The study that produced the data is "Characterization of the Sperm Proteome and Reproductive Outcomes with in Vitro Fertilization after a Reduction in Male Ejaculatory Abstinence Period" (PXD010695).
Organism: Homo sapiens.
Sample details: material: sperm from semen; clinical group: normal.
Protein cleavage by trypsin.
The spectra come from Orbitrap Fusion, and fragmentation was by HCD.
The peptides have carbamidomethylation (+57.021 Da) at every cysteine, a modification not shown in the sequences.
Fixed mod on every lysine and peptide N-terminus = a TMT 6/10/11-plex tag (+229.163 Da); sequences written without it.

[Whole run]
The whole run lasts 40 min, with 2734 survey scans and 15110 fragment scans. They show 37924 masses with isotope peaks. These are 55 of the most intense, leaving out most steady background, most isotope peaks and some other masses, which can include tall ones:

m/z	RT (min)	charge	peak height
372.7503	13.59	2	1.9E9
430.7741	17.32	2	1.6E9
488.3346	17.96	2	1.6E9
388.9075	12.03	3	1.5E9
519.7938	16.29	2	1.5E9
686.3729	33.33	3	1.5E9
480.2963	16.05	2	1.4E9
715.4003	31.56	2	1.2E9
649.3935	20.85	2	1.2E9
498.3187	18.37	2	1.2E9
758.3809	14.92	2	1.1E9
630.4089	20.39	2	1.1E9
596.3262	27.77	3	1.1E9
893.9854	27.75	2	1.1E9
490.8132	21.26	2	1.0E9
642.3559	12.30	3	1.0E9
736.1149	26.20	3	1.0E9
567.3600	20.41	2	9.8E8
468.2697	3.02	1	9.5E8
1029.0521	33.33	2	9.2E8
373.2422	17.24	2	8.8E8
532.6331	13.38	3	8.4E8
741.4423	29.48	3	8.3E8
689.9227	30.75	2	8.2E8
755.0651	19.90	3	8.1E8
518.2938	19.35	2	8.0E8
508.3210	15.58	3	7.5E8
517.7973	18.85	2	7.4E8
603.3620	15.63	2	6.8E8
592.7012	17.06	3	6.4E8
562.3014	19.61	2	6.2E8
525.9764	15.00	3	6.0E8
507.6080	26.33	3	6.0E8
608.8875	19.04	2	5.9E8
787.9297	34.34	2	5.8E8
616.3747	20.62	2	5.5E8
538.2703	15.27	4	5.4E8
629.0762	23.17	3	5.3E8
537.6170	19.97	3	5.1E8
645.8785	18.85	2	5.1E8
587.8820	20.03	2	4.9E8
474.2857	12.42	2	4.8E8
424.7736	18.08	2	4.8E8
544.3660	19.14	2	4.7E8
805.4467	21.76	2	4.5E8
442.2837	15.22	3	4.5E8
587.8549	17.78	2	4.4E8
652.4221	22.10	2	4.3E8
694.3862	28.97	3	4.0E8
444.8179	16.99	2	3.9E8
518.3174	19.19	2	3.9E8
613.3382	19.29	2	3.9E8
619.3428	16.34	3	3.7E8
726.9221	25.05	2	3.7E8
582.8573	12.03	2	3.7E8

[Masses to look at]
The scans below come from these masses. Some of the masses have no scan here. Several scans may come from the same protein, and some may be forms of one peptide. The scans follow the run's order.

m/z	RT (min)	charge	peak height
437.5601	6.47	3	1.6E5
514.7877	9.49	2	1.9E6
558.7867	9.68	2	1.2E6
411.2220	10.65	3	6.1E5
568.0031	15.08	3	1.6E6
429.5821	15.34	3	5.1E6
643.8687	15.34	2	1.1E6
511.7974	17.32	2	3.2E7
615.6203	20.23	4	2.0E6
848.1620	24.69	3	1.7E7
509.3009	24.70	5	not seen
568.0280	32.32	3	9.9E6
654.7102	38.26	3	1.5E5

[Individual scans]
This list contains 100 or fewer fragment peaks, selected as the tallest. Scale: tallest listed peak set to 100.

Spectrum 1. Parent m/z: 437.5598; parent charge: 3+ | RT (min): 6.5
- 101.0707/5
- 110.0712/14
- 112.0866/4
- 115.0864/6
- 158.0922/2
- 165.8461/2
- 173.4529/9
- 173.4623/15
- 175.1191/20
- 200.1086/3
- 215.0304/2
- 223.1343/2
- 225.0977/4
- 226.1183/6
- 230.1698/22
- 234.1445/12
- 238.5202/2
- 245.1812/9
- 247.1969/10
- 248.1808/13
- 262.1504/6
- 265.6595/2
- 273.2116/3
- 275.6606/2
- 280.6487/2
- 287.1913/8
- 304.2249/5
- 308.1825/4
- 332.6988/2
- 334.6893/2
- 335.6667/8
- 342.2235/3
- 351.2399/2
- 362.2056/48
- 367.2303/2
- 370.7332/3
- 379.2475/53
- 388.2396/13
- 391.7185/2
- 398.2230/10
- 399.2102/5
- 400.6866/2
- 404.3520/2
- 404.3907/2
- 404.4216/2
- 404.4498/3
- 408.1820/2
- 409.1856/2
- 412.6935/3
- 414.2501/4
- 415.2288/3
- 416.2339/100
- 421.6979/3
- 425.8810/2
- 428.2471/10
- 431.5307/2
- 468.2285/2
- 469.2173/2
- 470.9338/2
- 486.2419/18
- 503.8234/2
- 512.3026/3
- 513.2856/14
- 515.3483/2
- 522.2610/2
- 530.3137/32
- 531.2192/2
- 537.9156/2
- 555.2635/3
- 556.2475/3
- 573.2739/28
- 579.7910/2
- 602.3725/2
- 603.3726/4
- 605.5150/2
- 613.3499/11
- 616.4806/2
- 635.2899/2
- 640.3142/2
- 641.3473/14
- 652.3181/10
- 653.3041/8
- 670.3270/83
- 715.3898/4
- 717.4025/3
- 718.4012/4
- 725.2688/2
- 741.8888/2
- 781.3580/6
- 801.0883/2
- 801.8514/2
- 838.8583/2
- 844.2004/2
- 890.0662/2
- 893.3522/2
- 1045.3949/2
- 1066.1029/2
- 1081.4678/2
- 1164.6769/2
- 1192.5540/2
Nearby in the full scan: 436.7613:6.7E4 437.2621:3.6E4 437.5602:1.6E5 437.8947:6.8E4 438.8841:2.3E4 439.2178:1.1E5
Rank 1: GEPQPSSHSR (very strong, 99%)
Source protein: Mechanosensitive cation channel TMEM63A (TMEM63A, O94886)
Identified fragments: 175.1191 -> y1, 262.1504 -> y2, 399.2102 -> y3, 200.1086 -> y3²⁺, 486.2419 -> y4, 573.2739 -> y5, 670.3270 -> y6, 335.6667 -> y6²⁺, 287.1913 -> b1, 416.2339 -> b2, 513.2856 -> b3, 641.3473 -> b4, 158.0922 -> y1-NH3, 468.2285 -> y4-H2O, 469.2173 -> y4-NH3, 555.2635 -> y5-H2O, 556.2475 -> y5-NH3, 652.3181 -> y6-H2O, 653.3041 -> y6-NH3, 781.3580 -> y7-NH3, 398.2230 -> b2-H2O, 388.2396 -> a2, 613.3499 -> a4, 225.0977 -> int SH, 226.1183 -> int PQ, 409.1856 -> int PSSH, 101.0707 -> imm(Q), 110.0712 -> imm(H), 112.0866 -> imm(R-NH3), 230.1698 -> whole tag

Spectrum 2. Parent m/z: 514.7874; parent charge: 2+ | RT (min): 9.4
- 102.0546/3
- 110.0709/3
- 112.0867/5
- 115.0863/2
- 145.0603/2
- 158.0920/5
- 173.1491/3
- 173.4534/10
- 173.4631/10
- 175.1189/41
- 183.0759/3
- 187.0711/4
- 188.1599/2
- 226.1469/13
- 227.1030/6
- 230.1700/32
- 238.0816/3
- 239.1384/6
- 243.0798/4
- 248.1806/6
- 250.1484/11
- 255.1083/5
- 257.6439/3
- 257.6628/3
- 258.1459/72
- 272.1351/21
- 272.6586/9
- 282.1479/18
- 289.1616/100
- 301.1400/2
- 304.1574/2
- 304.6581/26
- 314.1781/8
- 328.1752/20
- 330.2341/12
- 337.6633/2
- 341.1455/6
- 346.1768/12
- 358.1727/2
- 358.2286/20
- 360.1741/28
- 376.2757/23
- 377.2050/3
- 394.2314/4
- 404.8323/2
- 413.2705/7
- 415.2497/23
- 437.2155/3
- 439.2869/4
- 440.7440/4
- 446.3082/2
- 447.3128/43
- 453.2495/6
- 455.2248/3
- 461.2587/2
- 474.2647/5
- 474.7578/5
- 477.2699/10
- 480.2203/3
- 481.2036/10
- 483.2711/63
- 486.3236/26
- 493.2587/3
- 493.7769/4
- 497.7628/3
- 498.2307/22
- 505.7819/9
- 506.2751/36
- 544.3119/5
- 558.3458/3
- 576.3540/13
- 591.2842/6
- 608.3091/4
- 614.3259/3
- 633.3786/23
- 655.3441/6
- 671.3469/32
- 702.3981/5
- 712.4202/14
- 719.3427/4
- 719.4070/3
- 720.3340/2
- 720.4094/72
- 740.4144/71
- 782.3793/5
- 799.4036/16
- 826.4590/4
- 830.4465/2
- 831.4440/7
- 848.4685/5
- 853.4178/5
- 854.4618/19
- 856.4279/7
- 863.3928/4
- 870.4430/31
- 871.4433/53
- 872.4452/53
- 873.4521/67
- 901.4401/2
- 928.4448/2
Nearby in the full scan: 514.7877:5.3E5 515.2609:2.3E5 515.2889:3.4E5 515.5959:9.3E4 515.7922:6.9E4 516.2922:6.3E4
Rank 1: QGVPENR (moderate, 80%)
Source protein: Plasma membrane calcium-transporting ATPase 4 (ATP2B4, P23634), if the peptide is right
Identified fragments: 175.1189 -> y1, 289.1616 -> y2, 614.3259 -> y5, 671.3469 -> y6, 358.2286 -> b1, 415.2497 -> b2, 740.4144 -> b5, 854.4618 -> b6, 158.0920 -> y1-NH3, 272.1351 -> y2-NH3, 498.2307 -> y4-NH3, 330.2341 -> a1, 486.3236 -> a3, 712.4202 -> a5, 826.4590 -> a6, 505.7819 -> p-H2O²⁺, 506.2751 -> p-NH3²⁺, 341.1455 -> int PEN, 102.0546 -> imm(E), 112.0867 -> imm(R-NH3), 230.1700 -> whole tag

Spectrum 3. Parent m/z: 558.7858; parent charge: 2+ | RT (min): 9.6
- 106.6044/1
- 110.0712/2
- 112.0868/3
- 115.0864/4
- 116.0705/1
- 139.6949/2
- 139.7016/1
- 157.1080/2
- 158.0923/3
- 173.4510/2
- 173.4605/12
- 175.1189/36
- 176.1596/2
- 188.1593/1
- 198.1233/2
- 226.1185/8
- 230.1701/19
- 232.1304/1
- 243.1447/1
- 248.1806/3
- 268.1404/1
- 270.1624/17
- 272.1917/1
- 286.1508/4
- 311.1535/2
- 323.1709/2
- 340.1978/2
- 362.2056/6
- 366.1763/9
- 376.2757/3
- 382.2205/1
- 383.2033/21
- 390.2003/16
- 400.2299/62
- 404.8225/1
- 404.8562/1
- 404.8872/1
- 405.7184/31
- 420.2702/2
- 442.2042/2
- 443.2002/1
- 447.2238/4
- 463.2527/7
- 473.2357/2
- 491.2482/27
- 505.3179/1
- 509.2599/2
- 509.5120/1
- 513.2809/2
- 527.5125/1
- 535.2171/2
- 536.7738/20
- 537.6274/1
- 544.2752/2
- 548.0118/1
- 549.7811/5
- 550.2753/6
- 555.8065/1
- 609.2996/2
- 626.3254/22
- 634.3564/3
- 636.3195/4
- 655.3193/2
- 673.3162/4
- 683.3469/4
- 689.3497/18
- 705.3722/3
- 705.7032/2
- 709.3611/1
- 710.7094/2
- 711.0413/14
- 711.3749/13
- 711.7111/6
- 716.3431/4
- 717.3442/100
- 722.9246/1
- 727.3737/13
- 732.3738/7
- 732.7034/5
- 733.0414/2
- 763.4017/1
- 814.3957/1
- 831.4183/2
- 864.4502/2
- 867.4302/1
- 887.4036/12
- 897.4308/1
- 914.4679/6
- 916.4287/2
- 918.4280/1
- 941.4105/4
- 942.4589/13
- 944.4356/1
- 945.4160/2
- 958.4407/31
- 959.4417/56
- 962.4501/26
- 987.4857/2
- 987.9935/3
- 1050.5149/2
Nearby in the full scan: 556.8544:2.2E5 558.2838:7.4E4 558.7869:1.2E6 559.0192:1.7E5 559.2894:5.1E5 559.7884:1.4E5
Rank 1: CTPEPQR (strong, 95%)
Source protein: Arf-GAP with SH3 domain, ANK repeat and PH domain-containing protein 3 (ASAP3, Q8TDY4)
Identified fragments: 175.1189 -> y1, 400.2299 -> y3, 626.3254 -> y5, 727.3737 -> y6, 390.2003 -> b1, 491.2482 -> b2, 717.3442 -> b4, 814.3957 -> b5, 942.4589 -> b6, 157.1080 -> y1-H2O, 158.0923 -> y1-NH3, 286.1508 -> y2-NH3, 382.2205 -> y3-H2O, 383.2033 -> y3-NH3, 609.2996 -> y5-NH3, 709.3611 -> y6-H2O, 473.2357 -> b2-H2O, 362.2056 -> a1, 463.2527 -> a2, 689.3497 -> a4, 549.7811 -> p-H2O²⁺, 550.2753 -> p-NH3²⁺, 198.1233 -> int PQ-CO, 226.1185 -> int PQ, 112.0868 -> imm(R-NH3), 230.1701 -> whole tag

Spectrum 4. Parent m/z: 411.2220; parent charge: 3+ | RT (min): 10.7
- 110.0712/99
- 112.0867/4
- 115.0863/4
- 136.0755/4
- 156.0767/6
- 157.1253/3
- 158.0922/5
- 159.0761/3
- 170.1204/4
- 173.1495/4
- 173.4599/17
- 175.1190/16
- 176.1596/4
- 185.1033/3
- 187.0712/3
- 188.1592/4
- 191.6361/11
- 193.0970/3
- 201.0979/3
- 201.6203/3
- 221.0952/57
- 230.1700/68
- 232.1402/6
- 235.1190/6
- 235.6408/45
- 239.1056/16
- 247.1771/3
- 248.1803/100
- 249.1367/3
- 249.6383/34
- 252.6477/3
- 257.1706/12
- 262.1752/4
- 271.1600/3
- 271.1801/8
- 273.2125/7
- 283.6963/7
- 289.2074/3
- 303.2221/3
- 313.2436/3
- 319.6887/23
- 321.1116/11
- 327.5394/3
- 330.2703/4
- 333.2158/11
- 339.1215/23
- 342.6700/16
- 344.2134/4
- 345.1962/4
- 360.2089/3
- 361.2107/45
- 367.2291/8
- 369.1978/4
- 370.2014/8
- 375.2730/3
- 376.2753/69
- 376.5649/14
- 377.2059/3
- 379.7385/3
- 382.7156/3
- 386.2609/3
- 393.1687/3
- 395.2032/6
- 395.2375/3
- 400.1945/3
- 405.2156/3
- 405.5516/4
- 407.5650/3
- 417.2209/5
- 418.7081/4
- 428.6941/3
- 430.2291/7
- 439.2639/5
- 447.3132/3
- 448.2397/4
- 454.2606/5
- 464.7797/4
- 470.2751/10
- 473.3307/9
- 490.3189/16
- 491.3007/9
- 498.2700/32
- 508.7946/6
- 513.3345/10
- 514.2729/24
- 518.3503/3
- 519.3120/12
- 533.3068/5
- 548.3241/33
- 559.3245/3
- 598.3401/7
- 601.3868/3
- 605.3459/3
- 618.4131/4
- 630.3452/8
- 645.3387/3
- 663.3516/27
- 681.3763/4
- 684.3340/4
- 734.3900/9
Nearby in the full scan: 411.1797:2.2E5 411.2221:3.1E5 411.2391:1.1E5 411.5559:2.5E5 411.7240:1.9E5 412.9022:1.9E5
Rank 1: MHADGDK (very strong, 99%)
Source protein: AN1-type zinc finger protein 1 (ZFAND1, Q8TCF1)
Identified fragments: 376.2753 -> y1, 491.3007 -> y2, 548.3241 -> y3, 663.3516 -> y4, 734.3900 -> y5, 361.2107 -> b1, 498.2700 -> b2, 249.6383 -> b2²⁺, 684.3340 -> b4, 342.6700 -> b4²⁺, 428.6941 -> b6²⁺, 645.3387 -> y4-H2O, 333.2158 -> a1, 470.2751 -> a2, 405.2156 -> p-H2O³⁺, 110.0712 -> imm(H), 230.1700 -> whole tag, 405.5516 -> p-H2O³⁺+i

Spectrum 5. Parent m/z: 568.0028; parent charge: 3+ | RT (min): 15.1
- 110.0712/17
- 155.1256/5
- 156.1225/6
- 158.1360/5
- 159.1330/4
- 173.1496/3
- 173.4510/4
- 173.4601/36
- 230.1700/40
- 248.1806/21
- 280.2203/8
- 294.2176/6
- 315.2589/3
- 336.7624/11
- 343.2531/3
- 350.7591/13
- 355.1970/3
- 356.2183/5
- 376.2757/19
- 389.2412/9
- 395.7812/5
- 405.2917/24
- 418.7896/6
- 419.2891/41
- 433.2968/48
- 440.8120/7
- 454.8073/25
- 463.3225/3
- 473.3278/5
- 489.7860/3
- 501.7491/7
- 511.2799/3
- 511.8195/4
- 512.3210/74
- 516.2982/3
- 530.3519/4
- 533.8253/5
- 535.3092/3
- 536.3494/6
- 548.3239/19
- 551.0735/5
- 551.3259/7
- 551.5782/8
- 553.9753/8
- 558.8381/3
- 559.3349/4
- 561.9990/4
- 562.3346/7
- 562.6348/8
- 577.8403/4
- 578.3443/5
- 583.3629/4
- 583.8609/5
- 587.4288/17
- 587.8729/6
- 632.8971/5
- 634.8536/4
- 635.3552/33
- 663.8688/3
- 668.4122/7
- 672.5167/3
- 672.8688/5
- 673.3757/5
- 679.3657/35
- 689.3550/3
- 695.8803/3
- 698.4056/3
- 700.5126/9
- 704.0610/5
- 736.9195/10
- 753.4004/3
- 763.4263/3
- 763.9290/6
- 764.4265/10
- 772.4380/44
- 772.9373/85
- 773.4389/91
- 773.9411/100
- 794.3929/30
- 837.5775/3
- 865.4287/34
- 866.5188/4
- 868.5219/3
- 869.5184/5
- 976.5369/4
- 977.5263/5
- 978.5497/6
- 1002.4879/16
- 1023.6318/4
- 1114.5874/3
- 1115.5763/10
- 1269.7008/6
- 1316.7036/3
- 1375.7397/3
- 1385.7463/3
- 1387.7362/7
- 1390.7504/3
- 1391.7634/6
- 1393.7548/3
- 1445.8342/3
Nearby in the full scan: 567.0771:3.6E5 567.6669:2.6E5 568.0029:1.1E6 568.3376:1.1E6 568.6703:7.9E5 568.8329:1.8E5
Rank 1: KIHADMDGK (very strong, 99%)
Source protein: PH and SEC7 domain-containing protein 3 (PSD3, Q9NYI0)
Identified fragments: 376.2757 -> y1, 433.2968 -> y2, 548.3239 -> y3, 679.3657 -> y4, 794.3929 -> y5, 865.4287 -> y6, 1002.4879 -> y7, 501.7491 -> y7²⁺, 1115.5763 -> y8, 587.4288 -> b1, 294.2176 -> b1²⁺, 700.5126 -> b2, 350.7591 -> b2²⁺, 837.5775 -> b3, 419.2891 -> b3²⁺, 454.8073 -> b4²⁺, 1023.6318 -> b5, 512.3210 -> b5²⁺, 577.8403 -> b6²⁺, 1269.7008 -> b7, 635.3552 -> b7²⁺, 663.8688 -> b8²⁺, 672.5167 -> a2, 561.9990 -> p-H2O³⁺, 110.0712 -> imm(H), 230.1700 -> whole tag, 562.3346 -> p-H2O³⁺+i, 578.3443 -> b6²⁺+i

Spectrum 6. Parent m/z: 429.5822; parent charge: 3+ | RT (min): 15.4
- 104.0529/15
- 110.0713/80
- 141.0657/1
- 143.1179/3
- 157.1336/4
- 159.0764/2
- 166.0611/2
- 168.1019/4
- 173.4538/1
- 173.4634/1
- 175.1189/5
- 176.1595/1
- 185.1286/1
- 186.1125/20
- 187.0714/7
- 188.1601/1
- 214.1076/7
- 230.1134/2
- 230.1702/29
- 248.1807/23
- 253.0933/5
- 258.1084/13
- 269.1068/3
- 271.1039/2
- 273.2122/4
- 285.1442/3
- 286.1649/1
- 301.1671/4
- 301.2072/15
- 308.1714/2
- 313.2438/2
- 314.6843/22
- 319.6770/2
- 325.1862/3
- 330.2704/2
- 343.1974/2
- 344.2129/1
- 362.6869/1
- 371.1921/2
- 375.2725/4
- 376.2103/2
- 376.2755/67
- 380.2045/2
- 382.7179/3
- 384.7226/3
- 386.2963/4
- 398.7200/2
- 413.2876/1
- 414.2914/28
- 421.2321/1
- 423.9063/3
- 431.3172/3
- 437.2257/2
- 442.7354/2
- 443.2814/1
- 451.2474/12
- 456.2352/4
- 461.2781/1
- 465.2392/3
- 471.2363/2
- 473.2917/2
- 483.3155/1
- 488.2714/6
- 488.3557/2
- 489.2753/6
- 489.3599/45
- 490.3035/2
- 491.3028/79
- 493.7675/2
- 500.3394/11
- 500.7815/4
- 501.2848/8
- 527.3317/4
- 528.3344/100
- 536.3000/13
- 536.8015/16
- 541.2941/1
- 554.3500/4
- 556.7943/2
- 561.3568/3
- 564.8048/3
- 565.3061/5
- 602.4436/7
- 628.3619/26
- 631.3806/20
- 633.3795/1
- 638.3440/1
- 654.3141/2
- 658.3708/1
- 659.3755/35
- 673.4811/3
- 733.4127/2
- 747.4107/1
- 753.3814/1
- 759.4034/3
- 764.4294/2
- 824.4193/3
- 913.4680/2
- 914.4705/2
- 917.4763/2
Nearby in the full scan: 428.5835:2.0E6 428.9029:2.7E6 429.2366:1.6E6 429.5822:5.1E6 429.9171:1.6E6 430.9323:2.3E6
Rank 1: ALNMHDK (very strong, 99%)
Source protein: Deoxyribose-phosphate aldolase (DERA, Q9Y315)
Identified fragments: 376.2755 -> y1, 491.3028 -> y2, 628.3619 -> y3, 314.6843 -> y3²⁺, 759.4034 -> y4, 380.2045 -> y4²⁺, 437.2257 -> y5²⁺, 493.7675 -> y6²⁺, 301.2072 -> b1, 414.2914 -> b2, 528.3344 -> b3, 659.3755 -> b4, 398.7200 -> b5²⁺, 456.2352 -> b6²⁺, 473.2917 -> y2-H2O, 273.2122 -> a1, 386.2963 -> a2, 500.3394 -> a3, 631.3806 -> a4, 423.9063 -> p-NH3³⁺, 253.0933 -> int HD, 269.1068 -> int MH, 104.0529 -> imm(M), 110.0713 -> imm(H), 230.1702 -> whole tag

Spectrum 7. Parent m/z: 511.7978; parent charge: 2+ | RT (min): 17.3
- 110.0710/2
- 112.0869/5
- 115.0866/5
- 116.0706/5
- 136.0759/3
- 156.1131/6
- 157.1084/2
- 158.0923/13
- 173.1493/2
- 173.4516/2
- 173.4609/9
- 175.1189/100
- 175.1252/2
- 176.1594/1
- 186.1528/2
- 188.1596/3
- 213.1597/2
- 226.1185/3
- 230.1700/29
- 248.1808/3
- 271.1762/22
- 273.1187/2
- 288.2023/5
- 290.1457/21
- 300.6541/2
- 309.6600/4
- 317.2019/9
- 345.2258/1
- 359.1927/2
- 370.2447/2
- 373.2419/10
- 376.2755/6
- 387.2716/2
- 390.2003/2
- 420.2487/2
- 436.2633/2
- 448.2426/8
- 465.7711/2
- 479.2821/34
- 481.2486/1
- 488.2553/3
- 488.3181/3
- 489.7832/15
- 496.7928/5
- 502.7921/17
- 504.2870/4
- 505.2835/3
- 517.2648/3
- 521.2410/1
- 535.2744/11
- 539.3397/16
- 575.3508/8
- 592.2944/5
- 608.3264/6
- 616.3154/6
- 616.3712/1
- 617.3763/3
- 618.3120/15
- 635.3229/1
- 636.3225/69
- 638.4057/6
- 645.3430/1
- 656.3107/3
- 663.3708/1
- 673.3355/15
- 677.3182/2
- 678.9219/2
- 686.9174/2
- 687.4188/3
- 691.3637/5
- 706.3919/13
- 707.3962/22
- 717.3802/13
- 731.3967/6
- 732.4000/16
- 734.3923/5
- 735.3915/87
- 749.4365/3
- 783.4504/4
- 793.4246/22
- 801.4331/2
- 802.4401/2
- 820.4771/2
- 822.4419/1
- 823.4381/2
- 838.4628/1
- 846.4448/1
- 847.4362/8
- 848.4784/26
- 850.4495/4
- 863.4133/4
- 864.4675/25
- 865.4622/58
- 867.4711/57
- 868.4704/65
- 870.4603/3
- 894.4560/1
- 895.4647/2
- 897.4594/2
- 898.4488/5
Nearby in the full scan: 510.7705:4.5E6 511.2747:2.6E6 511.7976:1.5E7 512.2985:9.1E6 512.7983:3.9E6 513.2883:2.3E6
Rank 1: SMSTVIR (very strong, 99%)
Source protein: Plasma membrane calcium-transporting ATPase 4 (ATP2B4, P23634) (or a close relative)
Identified fragments: 175.1189 -> y1, 288.2023 -> y2, 387.2716 -> y3, 488.3181 -> y4, 575.3508 -> y5, 706.3919 -> y6, 317.2019 -> b1, 448.2426 -> b2, 535.2744 -> b3, 636.3225 -> b4, 735.3915 -> b5, 848.4784 -> b6, 157.1084 -> y1-H2O, 158.0923 -> y1-NH3, 271.1762 -> y2-NH3, 370.2447 -> y3-NH3, 517.2648 -> b3-H2O, 618.3120 -> b4-H2O, 717.3802 -> b5-H2O, 420.2487 -> a2, 608.3264 -> a4, 707.3962 -> a5, 820.4771 -> a6, 502.7921 -> p-H2O²⁺, 213.1597 -> int VI, 112.0869 -> imm(R-NH3), 230.1700 -> whole tag

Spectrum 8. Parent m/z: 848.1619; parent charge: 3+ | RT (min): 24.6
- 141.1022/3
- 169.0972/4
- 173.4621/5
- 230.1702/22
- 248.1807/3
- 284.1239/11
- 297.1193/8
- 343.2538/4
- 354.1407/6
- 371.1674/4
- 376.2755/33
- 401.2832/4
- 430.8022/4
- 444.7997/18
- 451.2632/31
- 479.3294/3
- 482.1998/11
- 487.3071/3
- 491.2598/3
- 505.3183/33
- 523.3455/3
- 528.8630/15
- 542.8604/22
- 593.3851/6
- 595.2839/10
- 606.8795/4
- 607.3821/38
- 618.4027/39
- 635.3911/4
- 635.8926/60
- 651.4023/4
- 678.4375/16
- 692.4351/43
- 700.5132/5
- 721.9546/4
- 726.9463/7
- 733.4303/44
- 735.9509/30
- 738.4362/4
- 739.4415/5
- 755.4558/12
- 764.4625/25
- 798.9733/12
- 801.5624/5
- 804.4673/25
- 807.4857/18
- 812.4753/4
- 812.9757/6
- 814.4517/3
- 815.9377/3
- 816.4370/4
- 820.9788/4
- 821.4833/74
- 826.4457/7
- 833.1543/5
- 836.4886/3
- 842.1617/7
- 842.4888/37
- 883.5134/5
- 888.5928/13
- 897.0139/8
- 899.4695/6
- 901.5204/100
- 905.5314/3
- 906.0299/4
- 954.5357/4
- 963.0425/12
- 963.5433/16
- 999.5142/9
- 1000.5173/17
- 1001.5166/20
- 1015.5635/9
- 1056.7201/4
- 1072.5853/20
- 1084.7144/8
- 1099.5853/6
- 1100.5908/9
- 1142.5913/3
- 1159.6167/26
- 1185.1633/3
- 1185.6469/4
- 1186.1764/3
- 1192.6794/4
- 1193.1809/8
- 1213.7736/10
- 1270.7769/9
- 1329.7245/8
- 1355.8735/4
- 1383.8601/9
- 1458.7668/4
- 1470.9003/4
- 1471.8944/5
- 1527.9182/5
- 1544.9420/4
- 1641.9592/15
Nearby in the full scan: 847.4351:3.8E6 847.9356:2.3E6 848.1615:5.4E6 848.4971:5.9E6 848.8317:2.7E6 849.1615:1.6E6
Rank 1: LKTSPVEGLSGNPADLEK (very strong, 99%)
Source protein: Plasma membrane calcium-transporting ATPase 4 (ATP2B4, P23634)
Identified fragments: 376.2755 -> y1, 505.3183 -> y2, 618.4027 -> y3, 733.4303 -> y4, 804.4673 -> y5, 901.5204 -> y6, 451.2632 -> y6²⁺, 1015.5635 -> y7, 1072.5853 -> y8, 1159.6167 -> y9, 1329.7245 -> y11, 1458.7668 -> y12, 343.2538 -> b1, 700.5132 -> b2, 801.5624 -> b3, 401.2832 -> b3²⁺, 888.5928 -> b4, 444.7997 -> b4²⁺, 1084.7144 -> b6, 542.8604 -> b6²⁺, 607.3821 -> b7²⁺, 1270.7769 -> b8, 635.8926 -> b8²⁺, 1383.8601 -> b9, 692.4351 -> b9²⁺, 1470.9003 -> b10, 735.9509 -> b10²⁺, 1527.9182 -> b11, 764.4625 -> b11²⁺, 1641.9592 -> b12, 821.4833 -> b12²⁺, 905.5314 -> b14²⁺, 963.0425 -> b15²⁺, 487.3071 -> y2-H2O, 883.5134 -> y6-H2O, 1142.5913 -> y9-NH3, 726.9463 -> b10-H2O²⁺, 755.4558 -> b11-H2O²⁺, 812.4753 -> b12-H2O²⁺, 812.9757 -> b12-NH3²⁺, 897.0139 -> b14-NH3²⁺, 954.5357 -> b15-NH3²⁺, 1056.7201 -> a6, 1355.8735 -> a9, 842.1617 -> p-H2O³⁺, 842.4888 -> p-NH3³⁺, 141.1022 -> int PA-CO, 169.0972 -> int PA, 284.1239 -> int PAD, 230.1702 -> whole tag, 906.0299 -> b14²⁺+i, 963.5433 -> b15²⁺+i, 1471.8944 -> b10+i

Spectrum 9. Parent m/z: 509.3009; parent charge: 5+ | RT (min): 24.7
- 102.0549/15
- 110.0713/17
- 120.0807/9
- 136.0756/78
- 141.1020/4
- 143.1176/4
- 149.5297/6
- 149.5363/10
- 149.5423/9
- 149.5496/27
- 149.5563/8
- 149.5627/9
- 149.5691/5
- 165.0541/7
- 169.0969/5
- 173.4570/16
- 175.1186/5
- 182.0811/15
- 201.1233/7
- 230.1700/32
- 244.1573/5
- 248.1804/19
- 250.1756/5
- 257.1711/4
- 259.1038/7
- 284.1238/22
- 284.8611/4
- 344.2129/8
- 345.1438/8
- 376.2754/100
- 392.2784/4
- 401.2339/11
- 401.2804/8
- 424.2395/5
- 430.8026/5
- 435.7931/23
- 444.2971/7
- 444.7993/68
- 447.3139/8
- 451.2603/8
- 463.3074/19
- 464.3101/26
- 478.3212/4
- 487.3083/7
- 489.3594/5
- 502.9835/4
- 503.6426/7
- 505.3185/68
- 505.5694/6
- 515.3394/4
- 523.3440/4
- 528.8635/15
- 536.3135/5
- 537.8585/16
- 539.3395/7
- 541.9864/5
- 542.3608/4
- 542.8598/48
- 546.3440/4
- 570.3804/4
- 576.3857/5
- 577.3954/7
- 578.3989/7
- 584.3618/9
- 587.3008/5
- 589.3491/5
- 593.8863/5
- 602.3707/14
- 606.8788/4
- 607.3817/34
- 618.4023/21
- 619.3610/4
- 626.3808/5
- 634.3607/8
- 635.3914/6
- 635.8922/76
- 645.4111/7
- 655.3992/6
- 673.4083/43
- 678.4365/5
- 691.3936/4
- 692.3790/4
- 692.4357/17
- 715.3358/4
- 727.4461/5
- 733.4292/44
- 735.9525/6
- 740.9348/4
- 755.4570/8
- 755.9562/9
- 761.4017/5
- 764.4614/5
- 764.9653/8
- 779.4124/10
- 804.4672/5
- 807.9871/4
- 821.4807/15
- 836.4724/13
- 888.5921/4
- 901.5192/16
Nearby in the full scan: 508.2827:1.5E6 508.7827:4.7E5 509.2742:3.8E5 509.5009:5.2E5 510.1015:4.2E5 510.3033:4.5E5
Same neutral mass as scan 8, at another charge and at about the same time. Shared peaks include scan 8's b12²⁺, y1, y2, y3, y4, y5, y6 and y6²⁺.
Rank 1: LKTSPVEGLSGNPADLEK (very strong, 99%)
Source protein: Plasma membrane calcium-transporting ATPase 4 (ATP2B4, P23634)
Identified fragments: 376.2754 -> y1, 505.3185 -> y2, 618.4023 -> y3, 733.4292 -> y4, 804.4672 -> y5, 901.5192 -> y6, 451.2603 -> y6²⁺, 779.4124 -> y13²⁺, 401.2804 -> b3²⁺, 888.5921 -> b4, 444.7993 -> b4²⁺, 542.8598 -> b6²⁺, 607.3817 -> b7²⁺, 635.8922 -> b8²⁺, 692.4357 -> b9²⁺, 735.9525 -> b10²⁺, 764.4614 -> b11²⁺, 821.4807 -> b12²⁺, 487.3083 -> y2-H2O, 244.1573 -> y2-H2O²⁺, 392.2784 -> b3-H2O²⁺, 435.7931 -> b4-H2O²⁺, 755.4570 -> b11-H2O²⁺, 141.1020 -> int PA-CO, 169.0969 -> int PA, 201.1233 -> int LS, 259.1038 -> int SGN, 284.1238 -> int PAD, 546.3440 -> int KTS, 102.0549 -> imm(E), 230.1700 -> whole tag, 755.9562 -> b11-H2O²⁺+i, 764.9653 -> b11²⁺+i

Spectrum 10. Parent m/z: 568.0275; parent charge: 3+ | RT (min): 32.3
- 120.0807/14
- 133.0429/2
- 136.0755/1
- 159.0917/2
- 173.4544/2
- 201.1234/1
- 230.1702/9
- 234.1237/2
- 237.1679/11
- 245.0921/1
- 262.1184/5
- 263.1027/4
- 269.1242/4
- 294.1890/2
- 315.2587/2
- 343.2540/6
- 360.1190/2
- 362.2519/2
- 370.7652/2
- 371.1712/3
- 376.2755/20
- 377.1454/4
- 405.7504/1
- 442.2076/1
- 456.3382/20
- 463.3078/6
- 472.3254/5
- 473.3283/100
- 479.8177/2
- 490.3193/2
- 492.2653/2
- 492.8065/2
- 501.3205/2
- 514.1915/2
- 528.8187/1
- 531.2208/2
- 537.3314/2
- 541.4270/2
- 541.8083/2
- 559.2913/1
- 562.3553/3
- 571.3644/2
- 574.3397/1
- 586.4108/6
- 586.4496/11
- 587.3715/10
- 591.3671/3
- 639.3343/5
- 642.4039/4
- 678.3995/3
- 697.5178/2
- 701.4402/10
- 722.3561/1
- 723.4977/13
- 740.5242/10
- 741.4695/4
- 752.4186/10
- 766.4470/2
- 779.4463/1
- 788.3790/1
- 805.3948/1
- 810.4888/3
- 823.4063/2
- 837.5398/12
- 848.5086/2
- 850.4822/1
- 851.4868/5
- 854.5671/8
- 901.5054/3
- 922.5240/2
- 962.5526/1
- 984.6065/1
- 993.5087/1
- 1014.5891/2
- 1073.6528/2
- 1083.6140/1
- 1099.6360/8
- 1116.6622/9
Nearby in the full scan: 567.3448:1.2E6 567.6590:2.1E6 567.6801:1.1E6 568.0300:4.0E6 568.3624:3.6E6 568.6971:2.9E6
Rank 1: IIREIFPDIK (moderate, 75%) / IIREIFDPIK (very weak, 20%)
Two adjacent residues could be the other way round.
Source protein: DNA-binding protein RFX5 (RFX5, P48382), if the peptide is right
Identified fragments for the first candidate: 376.2755 -> y1, 701.4402 -> y4, 848.5086 -> y5, 343.2540 -> b1, 456.3382 -> b2, 854.5671 -> b5, 501.3205 -> b6²⁺, 837.5398 -> b5-NH3, 984.6065 -> b6-NH3, 492.8065 -> b6-NH3²⁺, 315.2587 -> a1, 562.3553 -> p-NH3³⁺, 120.0807 -> imm(F), 230.1702 -> whole tag

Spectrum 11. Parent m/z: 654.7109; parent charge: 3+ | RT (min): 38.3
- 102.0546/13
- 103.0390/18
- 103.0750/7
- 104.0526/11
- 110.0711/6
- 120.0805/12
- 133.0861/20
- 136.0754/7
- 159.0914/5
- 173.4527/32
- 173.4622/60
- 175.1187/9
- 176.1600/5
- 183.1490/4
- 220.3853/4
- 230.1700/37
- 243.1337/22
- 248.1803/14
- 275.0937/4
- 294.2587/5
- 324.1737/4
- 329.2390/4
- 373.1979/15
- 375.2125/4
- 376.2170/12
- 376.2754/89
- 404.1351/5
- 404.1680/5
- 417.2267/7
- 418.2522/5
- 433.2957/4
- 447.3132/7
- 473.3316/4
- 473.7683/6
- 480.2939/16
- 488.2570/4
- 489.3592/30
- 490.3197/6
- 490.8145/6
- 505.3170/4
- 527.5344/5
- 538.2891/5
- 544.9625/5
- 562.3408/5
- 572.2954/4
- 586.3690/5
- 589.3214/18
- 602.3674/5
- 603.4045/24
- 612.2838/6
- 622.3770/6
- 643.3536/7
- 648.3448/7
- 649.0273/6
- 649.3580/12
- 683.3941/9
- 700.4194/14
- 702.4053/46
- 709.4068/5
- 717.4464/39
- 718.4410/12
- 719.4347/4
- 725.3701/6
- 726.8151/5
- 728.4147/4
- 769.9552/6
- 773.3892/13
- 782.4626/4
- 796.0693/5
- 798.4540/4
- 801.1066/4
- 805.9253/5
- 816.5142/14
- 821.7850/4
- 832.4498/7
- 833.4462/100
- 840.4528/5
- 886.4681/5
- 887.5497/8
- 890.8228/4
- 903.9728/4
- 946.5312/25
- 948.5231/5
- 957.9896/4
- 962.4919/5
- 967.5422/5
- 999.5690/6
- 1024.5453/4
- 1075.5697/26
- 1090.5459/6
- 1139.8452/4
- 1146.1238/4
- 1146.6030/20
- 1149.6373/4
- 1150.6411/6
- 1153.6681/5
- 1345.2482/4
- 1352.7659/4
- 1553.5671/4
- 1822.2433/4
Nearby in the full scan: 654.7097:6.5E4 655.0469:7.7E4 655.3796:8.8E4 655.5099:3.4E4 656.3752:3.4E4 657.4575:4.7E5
Rank 1: MLDLMLEAVNNIK (very strong, 99%)
Source protein: Polypeptide N-acetylgalactosaminyltransferase 3 (GALNT3, Q14435)
Identified fragments: 376.2754 -> y1, 489.3592 -> y2, 603.4045 -> y3, 717.4464 -> y4, 816.5142 -> y5, 887.5497 -> y6, 589.3214 -> b3, 702.4053 -> b4, 833.4462 -> b5, 946.5312 -> b6, 1075.5697 -> b7, 1146.6030 -> b8, 700.4194 -> y4-NH3, 999.5690 -> y7-NH3, 243.1337 -> int LE, 102.0546 -> imm(E), 104.0526 -> imm(M), 230.1700 -> whole tag

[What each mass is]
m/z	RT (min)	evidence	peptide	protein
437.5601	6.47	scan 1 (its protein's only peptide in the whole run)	GEPQPSSHSR	TMEM63A (rests on one peptide)
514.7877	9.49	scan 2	QGVPENR (uncertain)	ATP2B4, if the peptide is right
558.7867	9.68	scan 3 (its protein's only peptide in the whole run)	CTPEPQR	ASAP3 (rests on one peptide)
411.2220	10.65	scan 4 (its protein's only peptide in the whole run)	MHADGDK	ZFAND1 (rests on one peptide)
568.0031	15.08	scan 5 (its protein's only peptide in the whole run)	KIHADMDGK	PSD3 (rests on one peptide)
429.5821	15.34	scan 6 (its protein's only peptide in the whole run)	ALNMHDK	DERA (rests on one peptide)
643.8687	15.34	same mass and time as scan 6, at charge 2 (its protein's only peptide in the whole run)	ALNMHDK	DERA (rests on one peptide)
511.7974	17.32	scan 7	SMSTVIR	ATP2B4 (or a close relative)
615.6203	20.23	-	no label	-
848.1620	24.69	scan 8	LKTSPVEGLSGNPADLEK	ATP2B4
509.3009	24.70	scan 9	LKTSPVEGLSGNPADLEK	ATP2B4
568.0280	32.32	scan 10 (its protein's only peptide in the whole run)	IIREIFPDIK (uncertain)	RFX5, if the peptide is right (rests on one peptide)
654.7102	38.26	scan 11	MLDLMLEAVNNIK	GALNT3

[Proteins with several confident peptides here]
- Scans 7, 8 and 9: 2 peptides of Plasma membrane calcium-transporting ATPase 4 (ATP2B4, P23634). These scans cover residues 58-75 and 574-580 of its 1241 residues. 1 of the peptides could also come from a close relative. Scan 2 may belong here too.